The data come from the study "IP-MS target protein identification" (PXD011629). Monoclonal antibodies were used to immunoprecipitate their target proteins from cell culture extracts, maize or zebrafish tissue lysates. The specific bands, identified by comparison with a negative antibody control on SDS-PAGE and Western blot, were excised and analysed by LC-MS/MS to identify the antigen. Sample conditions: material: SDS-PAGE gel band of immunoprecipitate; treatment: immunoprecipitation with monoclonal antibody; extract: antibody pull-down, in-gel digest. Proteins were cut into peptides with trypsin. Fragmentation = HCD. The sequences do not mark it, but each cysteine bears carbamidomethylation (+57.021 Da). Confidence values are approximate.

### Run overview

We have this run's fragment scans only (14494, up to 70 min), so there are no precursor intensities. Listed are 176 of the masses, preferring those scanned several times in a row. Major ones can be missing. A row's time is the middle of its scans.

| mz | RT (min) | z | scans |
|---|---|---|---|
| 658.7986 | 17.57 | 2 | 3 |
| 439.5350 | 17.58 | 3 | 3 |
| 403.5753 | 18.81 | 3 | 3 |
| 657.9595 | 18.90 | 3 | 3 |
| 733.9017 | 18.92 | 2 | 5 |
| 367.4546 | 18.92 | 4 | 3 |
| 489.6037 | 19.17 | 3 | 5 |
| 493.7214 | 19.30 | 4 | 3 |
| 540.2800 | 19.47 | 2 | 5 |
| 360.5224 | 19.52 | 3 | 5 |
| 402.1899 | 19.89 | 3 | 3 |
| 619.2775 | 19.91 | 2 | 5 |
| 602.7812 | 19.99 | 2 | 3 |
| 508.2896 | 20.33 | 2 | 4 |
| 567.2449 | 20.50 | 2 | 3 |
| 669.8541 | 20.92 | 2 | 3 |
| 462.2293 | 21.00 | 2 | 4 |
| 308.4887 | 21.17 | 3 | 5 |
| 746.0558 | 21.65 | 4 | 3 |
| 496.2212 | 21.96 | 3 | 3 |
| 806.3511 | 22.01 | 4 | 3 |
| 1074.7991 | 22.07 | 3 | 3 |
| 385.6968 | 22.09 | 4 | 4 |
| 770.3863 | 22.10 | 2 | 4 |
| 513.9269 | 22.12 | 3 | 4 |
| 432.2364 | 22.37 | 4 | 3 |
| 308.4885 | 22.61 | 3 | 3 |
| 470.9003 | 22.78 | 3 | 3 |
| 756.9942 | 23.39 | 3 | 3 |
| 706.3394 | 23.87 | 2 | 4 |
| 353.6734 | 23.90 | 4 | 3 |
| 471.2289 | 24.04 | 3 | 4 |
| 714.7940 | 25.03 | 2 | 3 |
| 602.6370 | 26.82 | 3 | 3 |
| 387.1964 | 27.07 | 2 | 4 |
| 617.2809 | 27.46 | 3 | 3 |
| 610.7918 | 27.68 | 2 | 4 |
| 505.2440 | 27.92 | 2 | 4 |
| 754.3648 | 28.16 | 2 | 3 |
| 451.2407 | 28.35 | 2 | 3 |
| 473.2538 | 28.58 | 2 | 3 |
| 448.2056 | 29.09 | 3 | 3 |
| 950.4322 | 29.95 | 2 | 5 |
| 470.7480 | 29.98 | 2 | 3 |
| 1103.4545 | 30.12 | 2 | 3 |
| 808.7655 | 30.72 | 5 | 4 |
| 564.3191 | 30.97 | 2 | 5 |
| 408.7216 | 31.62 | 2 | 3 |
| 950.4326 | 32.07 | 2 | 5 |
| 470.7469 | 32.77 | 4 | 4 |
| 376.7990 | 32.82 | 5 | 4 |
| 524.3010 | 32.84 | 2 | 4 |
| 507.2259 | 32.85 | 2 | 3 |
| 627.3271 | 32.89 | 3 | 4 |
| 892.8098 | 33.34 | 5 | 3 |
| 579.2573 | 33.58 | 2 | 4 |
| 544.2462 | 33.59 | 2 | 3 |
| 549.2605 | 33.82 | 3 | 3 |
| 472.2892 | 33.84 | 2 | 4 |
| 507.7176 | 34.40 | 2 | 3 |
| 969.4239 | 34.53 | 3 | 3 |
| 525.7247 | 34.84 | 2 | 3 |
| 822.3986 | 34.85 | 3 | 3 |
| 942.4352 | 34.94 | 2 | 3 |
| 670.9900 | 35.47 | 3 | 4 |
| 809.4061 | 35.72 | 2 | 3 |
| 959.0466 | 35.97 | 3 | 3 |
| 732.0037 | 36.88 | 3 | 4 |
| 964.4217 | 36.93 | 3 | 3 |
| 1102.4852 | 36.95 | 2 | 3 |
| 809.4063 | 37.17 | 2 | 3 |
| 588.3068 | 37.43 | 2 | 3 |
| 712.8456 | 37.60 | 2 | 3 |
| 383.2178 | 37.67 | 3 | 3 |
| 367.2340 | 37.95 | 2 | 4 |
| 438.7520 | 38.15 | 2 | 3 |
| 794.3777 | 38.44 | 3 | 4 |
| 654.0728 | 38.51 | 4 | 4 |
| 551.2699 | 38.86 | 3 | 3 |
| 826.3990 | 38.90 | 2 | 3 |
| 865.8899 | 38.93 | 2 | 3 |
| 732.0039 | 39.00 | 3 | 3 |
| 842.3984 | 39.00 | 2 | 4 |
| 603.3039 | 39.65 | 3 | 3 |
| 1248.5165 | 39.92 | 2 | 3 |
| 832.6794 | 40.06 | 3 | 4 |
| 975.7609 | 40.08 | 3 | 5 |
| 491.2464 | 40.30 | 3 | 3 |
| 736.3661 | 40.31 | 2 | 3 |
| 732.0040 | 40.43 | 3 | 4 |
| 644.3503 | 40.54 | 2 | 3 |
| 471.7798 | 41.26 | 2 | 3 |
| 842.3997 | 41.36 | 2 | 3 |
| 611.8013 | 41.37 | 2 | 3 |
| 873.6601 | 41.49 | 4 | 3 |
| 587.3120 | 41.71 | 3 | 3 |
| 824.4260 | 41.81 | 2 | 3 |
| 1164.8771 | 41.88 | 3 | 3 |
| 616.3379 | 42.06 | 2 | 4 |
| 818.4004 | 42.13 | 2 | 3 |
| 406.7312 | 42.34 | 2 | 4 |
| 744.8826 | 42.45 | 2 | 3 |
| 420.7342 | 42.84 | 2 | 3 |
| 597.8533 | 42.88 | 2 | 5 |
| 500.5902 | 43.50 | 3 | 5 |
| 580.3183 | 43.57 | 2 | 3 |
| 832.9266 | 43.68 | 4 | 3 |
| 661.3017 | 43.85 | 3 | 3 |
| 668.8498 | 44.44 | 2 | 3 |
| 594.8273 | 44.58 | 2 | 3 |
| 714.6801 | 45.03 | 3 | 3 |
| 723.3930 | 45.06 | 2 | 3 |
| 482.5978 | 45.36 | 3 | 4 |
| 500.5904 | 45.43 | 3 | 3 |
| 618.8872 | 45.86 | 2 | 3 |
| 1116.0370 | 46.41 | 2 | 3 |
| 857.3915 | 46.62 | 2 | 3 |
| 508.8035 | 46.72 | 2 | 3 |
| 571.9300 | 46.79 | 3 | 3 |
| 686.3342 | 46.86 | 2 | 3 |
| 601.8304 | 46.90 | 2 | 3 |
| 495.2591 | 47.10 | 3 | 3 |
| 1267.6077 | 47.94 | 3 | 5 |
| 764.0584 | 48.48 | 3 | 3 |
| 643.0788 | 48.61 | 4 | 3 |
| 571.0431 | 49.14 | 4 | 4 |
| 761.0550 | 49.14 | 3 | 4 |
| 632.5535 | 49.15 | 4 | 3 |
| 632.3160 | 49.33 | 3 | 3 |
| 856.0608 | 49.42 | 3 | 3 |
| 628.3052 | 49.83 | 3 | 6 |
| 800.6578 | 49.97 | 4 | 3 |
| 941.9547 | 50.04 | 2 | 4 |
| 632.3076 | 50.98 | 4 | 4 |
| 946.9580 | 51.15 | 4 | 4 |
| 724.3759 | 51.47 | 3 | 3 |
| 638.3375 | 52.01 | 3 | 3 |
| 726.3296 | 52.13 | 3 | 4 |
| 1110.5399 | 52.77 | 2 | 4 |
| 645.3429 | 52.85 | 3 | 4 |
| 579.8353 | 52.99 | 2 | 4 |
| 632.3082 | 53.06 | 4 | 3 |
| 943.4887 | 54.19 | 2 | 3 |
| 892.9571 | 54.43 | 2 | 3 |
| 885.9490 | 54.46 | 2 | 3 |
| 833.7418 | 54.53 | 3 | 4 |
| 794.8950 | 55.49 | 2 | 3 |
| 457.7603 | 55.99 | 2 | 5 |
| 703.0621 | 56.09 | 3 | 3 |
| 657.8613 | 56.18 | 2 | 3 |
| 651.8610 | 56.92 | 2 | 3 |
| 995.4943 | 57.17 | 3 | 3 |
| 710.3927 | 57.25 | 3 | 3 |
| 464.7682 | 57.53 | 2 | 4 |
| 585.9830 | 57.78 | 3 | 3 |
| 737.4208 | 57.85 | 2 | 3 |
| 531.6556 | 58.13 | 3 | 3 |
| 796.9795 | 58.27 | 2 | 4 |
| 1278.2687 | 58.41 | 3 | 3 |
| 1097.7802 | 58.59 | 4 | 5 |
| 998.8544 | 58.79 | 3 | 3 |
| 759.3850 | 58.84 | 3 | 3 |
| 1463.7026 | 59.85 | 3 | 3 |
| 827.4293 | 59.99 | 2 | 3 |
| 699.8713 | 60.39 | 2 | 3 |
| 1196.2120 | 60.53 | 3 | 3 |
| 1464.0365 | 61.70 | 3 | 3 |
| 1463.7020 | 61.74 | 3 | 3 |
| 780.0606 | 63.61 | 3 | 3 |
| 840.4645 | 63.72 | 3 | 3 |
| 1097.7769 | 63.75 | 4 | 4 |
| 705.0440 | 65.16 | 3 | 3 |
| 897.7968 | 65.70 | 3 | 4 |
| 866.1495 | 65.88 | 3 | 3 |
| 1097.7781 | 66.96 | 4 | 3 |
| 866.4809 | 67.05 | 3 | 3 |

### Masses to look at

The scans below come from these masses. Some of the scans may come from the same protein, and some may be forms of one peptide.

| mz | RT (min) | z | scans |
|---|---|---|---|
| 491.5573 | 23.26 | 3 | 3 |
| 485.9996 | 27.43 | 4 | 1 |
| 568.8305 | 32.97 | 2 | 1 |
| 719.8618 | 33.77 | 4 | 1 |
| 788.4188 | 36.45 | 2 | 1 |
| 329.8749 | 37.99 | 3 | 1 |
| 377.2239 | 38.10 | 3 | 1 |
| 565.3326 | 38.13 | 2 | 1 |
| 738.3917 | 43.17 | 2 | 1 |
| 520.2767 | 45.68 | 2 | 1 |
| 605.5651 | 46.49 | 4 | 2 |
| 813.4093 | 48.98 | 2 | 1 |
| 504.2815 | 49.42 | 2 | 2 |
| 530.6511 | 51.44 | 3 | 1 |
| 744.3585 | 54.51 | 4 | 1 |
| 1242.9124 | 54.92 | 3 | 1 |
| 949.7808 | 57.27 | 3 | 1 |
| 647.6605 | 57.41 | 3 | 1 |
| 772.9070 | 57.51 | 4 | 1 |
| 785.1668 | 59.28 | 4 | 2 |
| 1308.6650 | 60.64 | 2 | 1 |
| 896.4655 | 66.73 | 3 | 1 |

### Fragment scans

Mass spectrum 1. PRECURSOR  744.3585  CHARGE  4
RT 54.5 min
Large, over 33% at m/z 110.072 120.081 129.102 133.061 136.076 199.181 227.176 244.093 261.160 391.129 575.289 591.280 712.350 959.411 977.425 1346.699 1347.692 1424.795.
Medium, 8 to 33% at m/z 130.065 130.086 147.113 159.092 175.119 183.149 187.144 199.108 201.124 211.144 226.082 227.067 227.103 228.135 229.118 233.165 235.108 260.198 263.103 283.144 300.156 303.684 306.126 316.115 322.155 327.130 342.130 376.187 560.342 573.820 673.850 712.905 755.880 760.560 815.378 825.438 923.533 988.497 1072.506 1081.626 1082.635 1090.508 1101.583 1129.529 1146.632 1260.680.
Peptide candidates:
#1 DQM(+15.99)WYEDALASSHPIILYLHGNAGTR, probability 90%
Protein: Lysophosphatidylserine lipase ABHD12 (ABHD12, Q8N2K0, Homo sapiens)
Annotation: imm(H) at 110.072, imm(Y) at 136.076, imm(W) at 159.092, y1 at 175.119, b2-H2O at 226.082, b2-NH3 at 227.067, b2 at 244.093, internal-DAL at 300.156, internal-EDA at 316.115, b3-CH4SO at 327.130, b3 at 391.129, y6 at 575.289, y7 at 712.350, y13^2 at 712.905, y8 at 825.438, y9 at 988.497, y10 at 1101.583, y13 at 1424.795

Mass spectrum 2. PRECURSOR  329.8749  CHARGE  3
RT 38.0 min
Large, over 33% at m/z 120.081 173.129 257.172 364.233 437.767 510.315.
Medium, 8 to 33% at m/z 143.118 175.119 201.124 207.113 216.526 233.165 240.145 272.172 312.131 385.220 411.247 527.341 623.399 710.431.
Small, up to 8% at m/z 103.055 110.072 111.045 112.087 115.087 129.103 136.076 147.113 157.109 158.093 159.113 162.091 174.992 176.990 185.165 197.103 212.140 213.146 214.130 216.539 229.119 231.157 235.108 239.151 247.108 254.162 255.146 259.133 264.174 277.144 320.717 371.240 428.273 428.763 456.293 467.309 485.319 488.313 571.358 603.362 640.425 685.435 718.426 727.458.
Peptide candidates:
#1 LFSIVRPR, probability 99%
Protein: 5'-3' exoribonuclease 2 (XRN2, Q9H0D6, Homo sapiens)
Annotation: imm(R-NH3) at 112.087, imm(F) at 120.081, y1-H2O at 157.109, y1-NH3 at 158.093, internal-SI-CO at 173.129, y1 at 175.119, internal-SI at 201.124, internal-FS-CO at 207.113, a2 at 233.165, internal-FS at 235.108, y2-H2O at 254.162, y2-NH3 at 255.146, y4^2 at 264.174, y2 at 272.172, y5^2 at 320.717, y6^2 at 364.233, y3-NH3 at 411.247, y3 at 428.273, y7-H2O^2 at 428.763, y7^2 at 437.767, internal-SIVR at 456.293, y4-NH3 at 510.315, y4 at 527.341, y5-NH3 at 623.399, y5 at 640.425, y6-NH3 at 710.431, y6 at 727.458

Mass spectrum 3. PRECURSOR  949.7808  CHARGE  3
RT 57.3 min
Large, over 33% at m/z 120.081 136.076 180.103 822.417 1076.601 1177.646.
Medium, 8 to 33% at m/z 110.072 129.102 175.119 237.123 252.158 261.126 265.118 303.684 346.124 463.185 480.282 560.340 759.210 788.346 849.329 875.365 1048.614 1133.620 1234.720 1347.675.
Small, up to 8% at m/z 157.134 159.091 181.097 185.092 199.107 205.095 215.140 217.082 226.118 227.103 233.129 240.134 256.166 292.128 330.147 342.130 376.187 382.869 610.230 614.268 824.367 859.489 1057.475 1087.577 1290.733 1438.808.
Peptide candidates:
#1 LM(+15.99)SDPDSSIIDFYPEDFAIDLN(+0.98)GKK, probability 80%
#2 none of these, probability 20%
Protein: 5'-3' exoribonuclease 2 (XRN2, Q9H0D6, Homo sapiens), if the peptide is right
Annotation: imm(F) at 120.081, y1-H2O at 129.102, imm(Y) at 136.076, a2 at 233.129, b2 at 261.126, b3-H2O at 330.147, internal-PED at 342.130, internal-IDF at 376.187, b4 at 463.185, y5 at 560.340, b8 at 849.329, y8 at 859.489, y12 at 1347.675

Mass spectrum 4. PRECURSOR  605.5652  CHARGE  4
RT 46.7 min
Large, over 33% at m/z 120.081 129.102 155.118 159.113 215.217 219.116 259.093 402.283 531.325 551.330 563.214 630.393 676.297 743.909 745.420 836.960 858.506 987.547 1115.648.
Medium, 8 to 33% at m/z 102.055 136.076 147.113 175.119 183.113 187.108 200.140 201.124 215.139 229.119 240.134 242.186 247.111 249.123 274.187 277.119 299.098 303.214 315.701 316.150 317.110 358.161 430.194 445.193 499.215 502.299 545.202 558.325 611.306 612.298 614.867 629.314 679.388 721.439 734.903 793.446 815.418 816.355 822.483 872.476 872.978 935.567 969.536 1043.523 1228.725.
Peptide candidates:
#1 M(+15.99)VNSN(+0.98)LASVEELKEIDVEVRK, probability 60%
#2 M(+15.99)VN(+0.98)SNLASVEELKEIDVEVRK, probability 40%
Protein: Pyruvate dehydrogenase E1 component subunit alpha, somatic form, mitochondrial (PDHA1, P08559, Homo sapiens)
Annotation, assuming the first: imm(E) at 102.055, y1-H2O at 129.102, y1 at 147.113, internal-SV-CO at 159.113, b2-CH4SO at 183.113, internal-SV at 187.108, internal-N(+0.98)L-CO at 201.124, a2 at 219.116, internal-N(+0.98)L at 229.119, internal-LK at 242.186, b2 at 247.111, internal-EE at 259.093, internal-NSN(+0.98)-H2O at 299.098, y2 at 303.214, y5^2 at 315.701, internal-SN(+0.98)L at 316.150, internal-NSN(+0.98) at 317.110, internal-VEE at 358.161, y3 at 402.283, internal-NSN(+0.98)L at 430.194, internal-SVEE at 445.193, b5-CH4SO at 499.215, y4 at 531.325, b5-H2O at 545.202, y9^2 at 558.325, b5 at 563.214, b6-CH4SO at 612.298, y10^2 at 614.867, y5 at 630.393, b6 at 676.297, y11^2 at 679.388, y12-H2O^2 at 734.903, y12^2 at 743.909, y6 at 745.420, y13^2 at 793.446, b8-H2O at 816.355, y14^2 at 836.960, y7 at 858.506, y15^2 at 872.476, y15^2 isotope at 872.978, y8-H2O at 969.536, y8 at 987.547, y9 at 1115.648, y10 at 1228.725

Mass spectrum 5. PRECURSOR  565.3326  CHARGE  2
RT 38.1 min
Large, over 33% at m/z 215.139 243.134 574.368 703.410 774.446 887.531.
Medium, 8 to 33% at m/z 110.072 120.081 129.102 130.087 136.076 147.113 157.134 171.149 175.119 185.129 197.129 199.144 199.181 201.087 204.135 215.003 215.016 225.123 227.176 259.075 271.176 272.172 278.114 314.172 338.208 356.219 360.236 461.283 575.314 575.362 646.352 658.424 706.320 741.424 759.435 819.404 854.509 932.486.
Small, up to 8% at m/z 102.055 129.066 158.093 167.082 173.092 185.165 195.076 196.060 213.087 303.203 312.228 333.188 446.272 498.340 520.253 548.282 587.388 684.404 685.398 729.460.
Peptide candidates:
#1 EILAELTGRK, probability 99%
Protein: Pyruvate dehydrogenase E1 component subunit alpha, somatic form, mitochondrial (PDHA1, P08559, Homo sapiens)
Annotation: a1 at 102.055, y1-H2O at 129.102, y1-NH3 at 130.087, y1 at 147.113, internal-LA-CO at 157.134, internal-AE-CO at 173.092, internal-LA at 185.129, internal-IL-CO at 199.181, internal-AE at 201.087, a2 at 215.139, b2-H2O at 225.123, internal-IL at 227.176, b2 at 243.134, internal-LAE at 314.172, b3-H2O at 338.208, b3 at 356.219, y3 at 360.236, y4 at 461.283, y5 at 574.368, y6-H2O at 685.398, y6 at 703.410, y7 at 774.446, y8 at 887.531
Probably co-isolated: VVLLGEGCVGK [z=2] - b2 at 199.144, y2 at 204.135, y3 at 303.203, b3 at 312.228, y5 at 520.253, y7 at 706.320, y8 at 819.404, y9 at 932.486

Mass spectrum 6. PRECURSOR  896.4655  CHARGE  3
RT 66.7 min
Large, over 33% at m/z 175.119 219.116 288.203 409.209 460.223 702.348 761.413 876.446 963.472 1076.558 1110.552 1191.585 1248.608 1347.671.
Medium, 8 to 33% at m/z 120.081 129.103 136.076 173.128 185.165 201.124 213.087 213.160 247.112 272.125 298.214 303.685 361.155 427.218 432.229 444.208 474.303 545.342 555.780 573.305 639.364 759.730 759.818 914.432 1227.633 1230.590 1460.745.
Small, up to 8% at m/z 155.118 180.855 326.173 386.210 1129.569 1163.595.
Peptide candidates:
#1 M(+15.99)VNVLEPDITVIVGDLSDSEASVLR, probability 99%
Protein: Transmembrane protein with metallophosphoesterase domain (TMPPE, Q6ZT21, Homo sapiens)
Annotation: internal-TV-CO at 173.128, y1 at 175.119, internal-VL-CO at 185.165, internal-TV at 201.124, internal-PD at 213.087, internal-VL at 213.160, a2 at 219.116, b2 at 247.112, internal-VGD at 272.125, y2 at 288.203, internal-PDI at 326.173, b3 at 361.155, internal-PDIT at 427.218, a4 at 432.229, b4 at 460.223, y4 at 474.303, y5 at 545.342, b5 at 573.305, b6 at 702.348, y7 at 761.413, y8 at 876.446, b8 at 914.432, y9 at 963.472, y10 at 1076.558, b10-H2O at 1110.552, y11 at 1191.585, b11 at 1227.633, y12-H2O at 1230.590, y12 at 1248.608, y13 at 1347.671, y14 at 1460.745

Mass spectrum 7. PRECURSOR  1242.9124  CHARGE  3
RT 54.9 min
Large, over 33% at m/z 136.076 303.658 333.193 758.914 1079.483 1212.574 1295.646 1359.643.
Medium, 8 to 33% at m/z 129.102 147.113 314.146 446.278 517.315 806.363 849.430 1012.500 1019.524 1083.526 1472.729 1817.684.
Peptide candidates:
#1 YNGKDEVCLTLYGDGAANQGQIFEAYNM(+15.99)AALWK, probability 90%
Protein: Pyruvate dehydrogenase E1 component subunit alpha, somatic form, mitochondrial (PDHA1, P08559, Homo sapiens)
Annotation: y1-H2O at 129.102, imm(Y) at 136.076, y1 at 147.113, internal-ANQ at 314.146, y2 at 333.193, y3 at 446.278, y4 at 517.315, b7 at 806.363, y7 at 849.430, y8 at 1012.500, b9 at 1079.483, y9 at 1083.526, y10 at 1212.574, y11-CH4SO at 1295.646, y11 at 1359.643, y12 at 1472.729

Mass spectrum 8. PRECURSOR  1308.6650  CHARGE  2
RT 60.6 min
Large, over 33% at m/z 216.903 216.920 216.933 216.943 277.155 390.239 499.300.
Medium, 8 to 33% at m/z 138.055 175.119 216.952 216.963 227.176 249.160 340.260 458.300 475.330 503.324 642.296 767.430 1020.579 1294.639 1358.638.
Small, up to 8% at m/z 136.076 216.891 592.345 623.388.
Peptide candidates:
#1 LYILLPLDCGVPDNLSM(+15.99)ADPNIR selected as M+1, probability 90%
Protein: Stimulator of interferon genes protein (STING1, Q86WV6, Homo sapiens)
Annotation: imm(Y) at 136.076, y1 at 175.119, internal-IL at 227.176, a2 at 249.160, b2 at 277.155, internal-ILL at 340.260, b3 at 390.239, a4 at 475.330, y4 at 499.300, b4 at 503.324, internal-PLDCGV at 642.296, y12-CH4SO at 1294.639, y12 at 1358.638

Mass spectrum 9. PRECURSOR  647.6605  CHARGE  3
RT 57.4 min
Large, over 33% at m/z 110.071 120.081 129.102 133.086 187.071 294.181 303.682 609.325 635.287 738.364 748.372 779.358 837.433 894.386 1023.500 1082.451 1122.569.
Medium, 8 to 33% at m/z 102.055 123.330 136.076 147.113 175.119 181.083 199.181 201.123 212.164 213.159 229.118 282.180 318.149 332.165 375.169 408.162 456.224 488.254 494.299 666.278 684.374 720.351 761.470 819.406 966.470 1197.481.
Peptide candidates:
#1 VQM(+15.99)IM(+15.99)LAVGEVEDSIFK, probability 99%
Protein: 5'-3' exoribonuclease 2 (XRN2, Q9H0D6, Homo sapiens)
Annotation: imm(E) at 102.055, imm(F) at 120.081, y1-H2O at 129.102, y1 at 147.113, internal-GE at 187.071, internal-SI at 201.123, internal-EV at 229.118, y2 at 294.181, internal-M(+15.99)LA at 332.165, b3 at 375.169, internal-M(+15.99)IM(+15.99) at 408.162, b4 at 488.254, y4 at 494.299, y5 at 609.325, b5 at 635.287, b6-CH4SO at 684.374, y6-H2O at 720.351, y6 at 738.364, b6 at 748.372, b7 at 819.406, y7 at 837.433, y8 at 966.470, y9 at 1023.500, y10 at 1122.569

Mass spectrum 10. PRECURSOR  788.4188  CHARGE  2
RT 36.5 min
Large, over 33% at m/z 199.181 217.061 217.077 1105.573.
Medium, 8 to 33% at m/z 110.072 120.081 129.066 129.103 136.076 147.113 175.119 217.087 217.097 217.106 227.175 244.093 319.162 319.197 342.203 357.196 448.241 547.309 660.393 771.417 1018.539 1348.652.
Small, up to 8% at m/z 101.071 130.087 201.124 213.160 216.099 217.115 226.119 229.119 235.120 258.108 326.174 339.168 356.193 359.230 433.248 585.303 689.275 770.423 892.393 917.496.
Peptide candidates: unidentified

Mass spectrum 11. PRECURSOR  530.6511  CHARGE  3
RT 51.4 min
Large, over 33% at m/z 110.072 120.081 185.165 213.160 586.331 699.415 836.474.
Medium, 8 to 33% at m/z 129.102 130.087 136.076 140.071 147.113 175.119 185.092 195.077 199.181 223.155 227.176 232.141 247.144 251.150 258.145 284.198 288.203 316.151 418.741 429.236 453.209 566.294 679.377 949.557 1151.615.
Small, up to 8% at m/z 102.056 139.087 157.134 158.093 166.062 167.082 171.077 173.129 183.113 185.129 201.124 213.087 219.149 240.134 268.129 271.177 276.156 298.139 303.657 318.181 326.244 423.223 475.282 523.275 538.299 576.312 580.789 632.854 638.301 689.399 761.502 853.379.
Peptide candidates:
#1 IVLLSDIHLGPTVGR, probability 98%
Protein: Transmembrane protein with metallophosphoesterase domain (TMPPE, Q6ZT21, Homo sapiens)
Annotation: imm(H) at 110.072, y1-NH3 at 158.093, internal-LS-CO at 173.129, y1 at 175.119, internal-LS-H2O at 183.113, a2 at 185.165, internal-LL-CO at 199.181, internal-LS at 201.124, b2 at 213.160, internal-IH-CO at 223.155, internal-LL at 227.176, y2 at 232.141, internal-TVG-H2O at 240.134, internal-IH at 251.150, internal-TVG at 258.145, internal-LSD-H2O at 298.139, internal-LSD at 316.151, b3 at 326.244, y8^2 at 418.741, internal-LLSD at 429.236, internal-SDIH at 453.209, y9^2 at 475.282, y11^2 at 576.312, y6 at 586.331, y12^2 at 632.854, y13^2 at 689.399, y7 at 699.415, y8 at 836.474, y9 at 949.557, y11 at 1151.615

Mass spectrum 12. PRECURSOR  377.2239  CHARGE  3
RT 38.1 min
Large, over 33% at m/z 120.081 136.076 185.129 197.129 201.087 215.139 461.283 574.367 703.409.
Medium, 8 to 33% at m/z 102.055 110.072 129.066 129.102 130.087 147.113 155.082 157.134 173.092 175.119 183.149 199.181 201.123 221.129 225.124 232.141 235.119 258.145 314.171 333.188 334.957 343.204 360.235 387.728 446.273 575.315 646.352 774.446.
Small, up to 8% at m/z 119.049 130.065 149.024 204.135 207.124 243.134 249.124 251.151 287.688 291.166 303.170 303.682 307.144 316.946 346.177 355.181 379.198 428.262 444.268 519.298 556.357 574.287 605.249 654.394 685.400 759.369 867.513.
Same neutral mass as scan 5, at another charge and at about the same time. Shared peaks include scan 5's b2, y1, y3, y4, y5, y6 and y7.
Peptide candidates:
#1 EILAELTGRK, probability 99%
Protein: Pyruvate dehydrogenase E1 component subunit alpha, somatic form, mitochondrial (PDHA1, P08559, Homo sapiens)
Annotation: a1 at 102.055, y1-H2O at 129.102, y1-NH3 at 130.087, y1 at 147.113, a2 at 215.139, b2-H2O at 225.124, b2 at 243.134, y5^2 at 287.688, internal-LAE at 314.171, y3 at 360.235, y7^2 at 387.728, internal-LTGR at 428.262, y8^2 at 444.268, y4 at 461.283, y5-H2O at 556.357, y5 at 574.367, y6-H2O at 685.400, y6 at 703.409, y7 at 774.446

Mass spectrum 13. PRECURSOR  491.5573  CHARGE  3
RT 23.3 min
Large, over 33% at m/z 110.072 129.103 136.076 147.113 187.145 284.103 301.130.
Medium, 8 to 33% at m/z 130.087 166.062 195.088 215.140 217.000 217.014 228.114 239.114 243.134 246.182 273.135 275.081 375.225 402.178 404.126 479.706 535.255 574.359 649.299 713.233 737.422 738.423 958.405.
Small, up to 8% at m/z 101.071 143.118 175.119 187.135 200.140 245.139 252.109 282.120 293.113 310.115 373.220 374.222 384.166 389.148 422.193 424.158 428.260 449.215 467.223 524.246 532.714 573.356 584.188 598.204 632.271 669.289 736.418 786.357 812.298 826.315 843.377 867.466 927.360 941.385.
Peptide candidates: not identified

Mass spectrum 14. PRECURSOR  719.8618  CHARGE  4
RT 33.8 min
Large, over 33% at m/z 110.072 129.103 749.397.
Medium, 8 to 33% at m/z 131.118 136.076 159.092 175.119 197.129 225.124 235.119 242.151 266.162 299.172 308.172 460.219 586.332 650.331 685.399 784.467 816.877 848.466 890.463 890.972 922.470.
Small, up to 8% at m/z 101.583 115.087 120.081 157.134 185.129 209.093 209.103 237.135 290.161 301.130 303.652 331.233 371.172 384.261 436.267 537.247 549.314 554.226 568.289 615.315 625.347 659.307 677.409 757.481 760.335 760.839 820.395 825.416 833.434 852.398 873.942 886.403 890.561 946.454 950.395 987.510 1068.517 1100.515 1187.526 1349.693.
Peptide candidates:
#1 LQGLHKPVYHALSDCGDHVVIM(+15.99)NTR, probability 99%
Protein: Large ribosomal subunit protein uL13m (MRPL13, Q9BYD1, Homo sapiens)
Annotation: imm(H) at 110.072, imm(Y) at 136.076, y1 at 175.119, b2-NH3 at 225.124, b2 at 242.151, b3 at 299.172, internal-GLH at 308.172, internal-GLHK at 436.267, y4 at 537.247, b5 at 549.314, internal-PVYHA at 568.289, y5-CH4SO at 586.332, y5 at 650.331, y11^2 at 659.307, b6 at 677.409, y6-CH4SO at 685.399, y6 at 749.397, y13^2 at 760.335, y13^2 isotope at 760.839, y7-CH4SO at 784.467, y14^2 at 816.877, y15-CH4SO^2 at 820.395, y7 at 848.466, y15^2 at 852.398, b17^2 at 946.454, y19-CH4SO^2 at 1068.517, y19^2 at 1100.515

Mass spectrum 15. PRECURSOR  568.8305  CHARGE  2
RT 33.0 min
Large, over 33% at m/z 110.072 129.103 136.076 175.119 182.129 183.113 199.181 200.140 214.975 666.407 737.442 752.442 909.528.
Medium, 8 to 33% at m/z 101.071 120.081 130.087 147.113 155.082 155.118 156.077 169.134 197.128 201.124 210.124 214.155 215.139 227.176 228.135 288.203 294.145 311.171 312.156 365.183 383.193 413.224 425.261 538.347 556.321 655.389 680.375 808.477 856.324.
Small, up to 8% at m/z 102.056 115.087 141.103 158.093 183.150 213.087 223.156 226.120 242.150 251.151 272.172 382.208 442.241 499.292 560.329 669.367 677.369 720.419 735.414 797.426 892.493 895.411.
Peptide candidates:
#1 QVTAAQLHLR, probability 99%
Protein: Large ribosomal subunit protein uL13m (MRPL13, Q9BYD1, Homo sapiens)
Annotation: a1 at 101.071, imm(H) at 110.072, y1-NH3 at 158.093, y1 at 175.119, internal-VT-H2O at 183.113, a2 at 200.140, internal-VT at 201.124, b2-H2O at 210.124, internal-QL-CO at 214.155, internal-LH-CO at 223.156, b2 at 228.135, internal-QL at 242.150, internal-LH at 251.151, y2 at 288.203, b3-H2O at 311.171, b3-NH3 at 312.156, b4-H2O at 382.208, b4-NH3 at 383.193, y3 at 425.261, y4 at 538.347, y5 at 666.407, y6-NH3 at 720.419, y6 at 737.442, y7 at 808.477, y8-NH3 at 892.493, y8 at 909.528

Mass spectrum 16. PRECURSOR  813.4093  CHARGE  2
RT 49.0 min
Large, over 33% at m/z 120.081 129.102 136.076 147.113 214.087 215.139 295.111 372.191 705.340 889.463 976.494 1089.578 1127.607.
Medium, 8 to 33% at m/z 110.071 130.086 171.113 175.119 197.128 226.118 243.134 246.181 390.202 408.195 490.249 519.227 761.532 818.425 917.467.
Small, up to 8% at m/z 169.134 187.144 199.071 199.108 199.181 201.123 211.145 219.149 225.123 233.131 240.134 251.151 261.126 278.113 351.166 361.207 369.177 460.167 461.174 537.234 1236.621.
Peptide candidates:
#1 EIFM(+15.99)LSALSQEDVK, probability 99%
Protein: GTPase Era, mitochondrial (ERAL1, O75616, Homo sapiens)
Annotation: imm(F) at 120.081, y1-H2O at 129.102, y1-NH3 at 130.086, y1 at 147.113, internal-LS at 201.123, a2 at 215.139, b2-H2O at 225.123, internal-M(+15.99)L-CO at 233.131, b2 at 243.134, y2 at 246.181, internal-M(+15.99)L at 261.126, internal-FM(+15.99) at 295.111, y3 at 361.207, b3-H2O at 372.191, b3 at 390.202, internal-IFM(+15.99) at 408.195, internal-SQED at 460.167, y4 at 490.249, b4-H2O at 519.227, b4 at 537.234, y6 at 705.340, y7 at 818.425, y8 at 889.463, y9 at 976.494, y10 at 1089.578, y11 at 1236.621

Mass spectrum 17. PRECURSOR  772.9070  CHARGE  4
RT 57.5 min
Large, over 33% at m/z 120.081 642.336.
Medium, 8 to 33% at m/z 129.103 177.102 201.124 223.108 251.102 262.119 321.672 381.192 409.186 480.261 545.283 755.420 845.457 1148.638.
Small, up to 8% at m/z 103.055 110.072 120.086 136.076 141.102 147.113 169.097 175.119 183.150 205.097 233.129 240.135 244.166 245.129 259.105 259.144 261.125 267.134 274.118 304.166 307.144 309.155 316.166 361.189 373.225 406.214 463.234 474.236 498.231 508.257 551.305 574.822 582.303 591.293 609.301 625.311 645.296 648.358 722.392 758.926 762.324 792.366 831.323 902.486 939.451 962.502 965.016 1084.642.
Peptide candidates:
#1 GTKPFKPLEQLM(+15.99)GVFPAASGNFLPPSWR, probability 90%
Protein: 5'-3' exoribonuclease 2 (XRN2, Q9H0D6, Homo sapiens)
Annotation: imm(F) at 120.081, internal-PA-CO at 141.102, internal-PA at 169.097, y1 at 175.119, internal-PAA at 240.135, internal-PF at 245.129, internal-SGN at 259.105, internal-LM(+15.99) at 261.125, internal-NF at 262.119, internal-SW at 274.118, internal-GVF at 304.166, internal-FPA at 316.166, y5^2 at 321.672, internal-KPF at 373.225, internal-PAASGN at 498.231, y4 at 545.283, y5-NH3 at 625.311, y5 at 642.336, b13^2 at 722.392, y6 at 755.420, b15^2 at 845.457, y7 at 902.486, b18^2 at 965.016

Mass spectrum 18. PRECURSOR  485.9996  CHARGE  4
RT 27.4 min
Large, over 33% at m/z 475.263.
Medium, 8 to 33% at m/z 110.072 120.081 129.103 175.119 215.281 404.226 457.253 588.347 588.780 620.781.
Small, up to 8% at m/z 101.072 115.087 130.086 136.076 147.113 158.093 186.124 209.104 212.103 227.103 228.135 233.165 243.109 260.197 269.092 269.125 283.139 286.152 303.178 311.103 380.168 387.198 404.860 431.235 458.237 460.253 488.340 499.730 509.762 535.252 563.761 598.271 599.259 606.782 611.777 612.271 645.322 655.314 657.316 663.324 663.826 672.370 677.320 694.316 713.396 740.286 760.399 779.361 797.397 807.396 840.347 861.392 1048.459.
Peptide candidates:
#1 KM(+15.99)EGHYVHAGNIIATQR, probability 99%
Protein: Large ribosomal subunit protein bL27m (MRPL27, Q9P0M9, Homo sapiens)
Annotation: imm(Q) at 101.072, imm(H) at 110.072, imm(Y) at 136.076, y1-NH3 at 158.093, y1 at 175.119, internal-HA at 209.104, internal-NI at 228.135, internal-AGN at 243.109, y2-NH3 at 286.152, y2 at 303.178, internal-HAGN at 380.168, y3-NH3 at 387.198, y3 at 404.226, y4-H2O at 457.253, y4-NH3 at 458.237, y4 at 475.263, b8^2 at 499.730, b9^2 at 535.252, b10^2 at 563.761, y5 at 588.347, b5 at 599.259, b11-H2O^2 at 611.777, b11-NH3^2 at 612.271, b11^2 at 620.781, b12^2 at 677.320, y14-NH3^2 at 760.399, b7-CH4SO at 797.397, b7 at 861.392

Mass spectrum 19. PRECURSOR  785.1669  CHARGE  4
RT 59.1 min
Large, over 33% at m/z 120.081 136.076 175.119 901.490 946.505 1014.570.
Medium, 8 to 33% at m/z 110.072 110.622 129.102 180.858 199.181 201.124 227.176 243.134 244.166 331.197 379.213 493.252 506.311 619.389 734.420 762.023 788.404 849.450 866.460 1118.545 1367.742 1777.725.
Peptide candidates:
#1 AVHANPPTLLLPVAHM(+15.99)LEVGDPDDLAFLR, probability 90%
Protein: Mannosyl-oligosaccharide glucosidase (MOGS, Q13724, Homo sapiens)
Annotation: imm(H) at 110.072, imm(F) at 120.081, y1 at 175.119, internal-LL-CO at 199.181, internal-LL at 227.176, internal-LE at 243.134, b4 at 379.213, b5 at 493.252, y4 at 506.311, y5 at 619.389, y6 at 734.420, b8 at 788.404, y7 at 849.450, b9 at 901.490, y8 at 946.505, b10 at 1014.570, y10 at 1118.545

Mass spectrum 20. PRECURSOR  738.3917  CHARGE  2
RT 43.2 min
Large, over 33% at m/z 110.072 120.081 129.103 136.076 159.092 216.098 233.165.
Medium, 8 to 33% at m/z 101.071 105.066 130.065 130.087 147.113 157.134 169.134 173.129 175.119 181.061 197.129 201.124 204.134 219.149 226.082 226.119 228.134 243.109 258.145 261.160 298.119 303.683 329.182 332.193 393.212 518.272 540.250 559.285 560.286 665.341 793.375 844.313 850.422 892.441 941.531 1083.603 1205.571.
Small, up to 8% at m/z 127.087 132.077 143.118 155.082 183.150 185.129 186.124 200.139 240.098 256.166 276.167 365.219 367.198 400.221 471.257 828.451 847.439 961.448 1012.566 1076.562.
Peptide candidates:
#1 SQIAAIVEM(+15.99)QELK, probability 99%
Protein: Mitochondrial fission regulator 2 (MTFR2, Q6P444, Homo sapiens)
Annotation: imm(Q) at 101.071, y1-H2O at 129.103, y1-NH3 at 130.087, y1 at 147.113, b2 at 216.098, b3 at 329.182, b4 at 400.221, b5 at 471.257, y6 at 793.375, y7-CH4SO at 828.451, y7 at 892.441, y8-CH4SO at 941.531, y9-CH4SO at 1012.566, y9 at 1076.562, y10-CH4SO at 1083.603

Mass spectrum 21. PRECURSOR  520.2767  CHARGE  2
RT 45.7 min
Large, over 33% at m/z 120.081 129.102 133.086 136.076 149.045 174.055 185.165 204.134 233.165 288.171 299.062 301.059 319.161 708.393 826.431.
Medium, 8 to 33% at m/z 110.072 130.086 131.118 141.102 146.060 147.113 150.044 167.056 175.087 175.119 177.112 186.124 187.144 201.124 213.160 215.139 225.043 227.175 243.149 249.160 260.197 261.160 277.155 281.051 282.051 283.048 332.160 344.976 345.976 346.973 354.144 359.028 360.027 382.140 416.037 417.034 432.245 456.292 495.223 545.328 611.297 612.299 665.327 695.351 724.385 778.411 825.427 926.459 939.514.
Peptide candidates:
#1 IW(+31.99)YLLDGK, probability 90%
Protein: Large ribosomal subunit protein uL13m (MRPL13, Q9BYD1, Homo sapiens)
Annotation: y1-H2O at 129.102, y1-NH3 at 130.086, imm(Y) at 136.076, y1 at 147.113, y2-H2O at 186.124, y2 at 204.134, y3 at 319.161, b2 at 332.160, y4 at 432.245, b3 at 495.223, y5 at 545.328, y6 at 708.393, y7 at 926.459

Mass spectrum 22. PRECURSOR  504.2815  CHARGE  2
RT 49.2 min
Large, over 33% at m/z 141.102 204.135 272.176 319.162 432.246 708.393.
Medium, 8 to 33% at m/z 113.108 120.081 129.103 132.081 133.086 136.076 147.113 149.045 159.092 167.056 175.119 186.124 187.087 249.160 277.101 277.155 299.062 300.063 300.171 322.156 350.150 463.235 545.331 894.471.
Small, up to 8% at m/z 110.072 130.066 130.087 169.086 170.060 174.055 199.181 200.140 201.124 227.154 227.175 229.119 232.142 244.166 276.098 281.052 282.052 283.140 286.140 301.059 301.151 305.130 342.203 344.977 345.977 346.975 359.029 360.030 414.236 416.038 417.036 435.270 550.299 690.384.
Against scan 21, this peptide measures about 31.99 Da lighter. The peaks in common include scan 21's y1, y2, y3, y4, y5 and y6. Shifted by that mass: that scan's b2 to 300.171, b3 to 463.235, y7 to 894.471.
Peptide candidates:
#1 IWYLLDGK, probability 99%
Protein: Large ribosomal subunit protein uL13m (MRPL13, Q9BYD1, Homo sapiens)
Annotation: y1-H2O at 129.103, y1-NH3 at 130.087, imm(Y) at 136.076, y1 at 147.113, imm(W) at 159.092, y2-H2O at 186.124, internal-LL-CO at 199.181, internal-LD-CO at 201.124, y2 at 204.135, internal-LL at 227.175, internal-LD at 229.119, internal-YL-CO at 249.160, a2 at 272.176, internal-YL at 277.155, internal-LDG at 286.140, b2 at 300.171, y3-H2O at 301.151, y3 at 319.162, internal-WY-CO at 322.156, internal-LLD at 342.203, internal-WY at 350.150, y4-H2O at 414.236, y4 at 432.246, b3 at 463.235, y5 at 545.331, y6-H2O at 690.384, y6 at 708.393, y7 at 894.471

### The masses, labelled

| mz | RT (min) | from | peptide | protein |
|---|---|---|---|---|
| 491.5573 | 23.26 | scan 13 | no label | - |
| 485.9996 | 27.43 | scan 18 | KM(+15.99)EGHYVHAGNIIATQR | MRPL27 |
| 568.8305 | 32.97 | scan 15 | QVTAAQLHLR | MRPL13 |
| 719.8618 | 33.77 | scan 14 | LQGLHKPVYHALSDCGDHVVIM(+15.99)NTR | MRPL13 |
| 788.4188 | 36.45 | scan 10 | no label | - |
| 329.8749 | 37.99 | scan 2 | LFSIVRPR | XRN2 |
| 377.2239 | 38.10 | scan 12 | EILAELTGRK | PDHA1 |
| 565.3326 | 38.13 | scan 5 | EILAELTGRK | PDHA1 |
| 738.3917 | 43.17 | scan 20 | SQIAAIVEM(+15.99)QELK | MTFR2 |
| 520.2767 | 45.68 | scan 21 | IW(+31.99)YLLDGK | MRPL13 |
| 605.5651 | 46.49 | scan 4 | M(+15.99)VNSN(+0.98)LASVEELKEIDVEVRK (site uncertain) | PDHA1 |
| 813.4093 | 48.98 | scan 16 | EIFM(+15.99)LSALSQEDVK | ERAL1 |
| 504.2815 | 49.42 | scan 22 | IWYLLDGK | MRPL13 |
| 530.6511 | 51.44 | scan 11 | IVLLSDIHLGPTVGR | TMPPE |
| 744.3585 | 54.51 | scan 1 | DQM(+15.99)WYEDALASSHPIILYLHGNAGTR | ABHD12 |
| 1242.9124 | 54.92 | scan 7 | YNGKDEVCLTLYGDGAANQGQIFEAYNM(+15.99)AALWK | PDHA1 |
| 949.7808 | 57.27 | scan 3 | LM(+15.99)SDPDSSIIDFYPEDFAIDLN(+0.98)GKK (uncertain) | XRN2, if the peptide is right |
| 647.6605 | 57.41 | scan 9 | VQM(+15.99)IM(+15.99)LAVGEVEDSIFK | XRN2 |
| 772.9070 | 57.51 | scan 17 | GTKPFKPLEQLM(+15.99)GVFPAASGNFLPPSWR | XRN2 |
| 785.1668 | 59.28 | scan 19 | AVHANPPTLLLPVAHM(+15.99)LEVGDPDDLAFLR | MOGS |
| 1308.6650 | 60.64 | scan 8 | LYILLPLDCGVPDNLSM(+15.99)ADPNIR selected as M+1 | STING1 |
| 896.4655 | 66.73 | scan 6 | M(+15.99)VNVLEPDITVIVGDLSDSEASVLR | TMPPE |

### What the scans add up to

- Scans 2, 9 and 17: 3 peptides of 5'-3' exoribonuclease 2 (XRN2, Q9H0D6, Homo sapiens). These scans cover residues 88-95, 389-405 and 588-615 of its 950 residues. Scan 3 may belong here too.
- Scans 4, 5, 7 and 12: 3 peptides of Pyruvate dehydrogenase E1 component subunit alpha, somatic form, mitochondrial (PDHA1, P08559, Homo sapiens). These scans cover residues 133-142, 183-215 and 324-344 of its 390 residues.
- Scans 6 and 11: 2 peptides of Transmembrane protein with metallophosphoesterase domain (TMPPE, Q6ZT21, Homo sapiens). These scans cover residues 209-223 and 232-256 of its 453 residues.
- Scans 14, 15, 21 and 22: 3 peptides of Large ribosomal subunit protein uL13m (MRPL13, Q9BYD1, Homo sapiens). These scans cover residues 17-24, 39-63 and 89-98 of its 178 residues.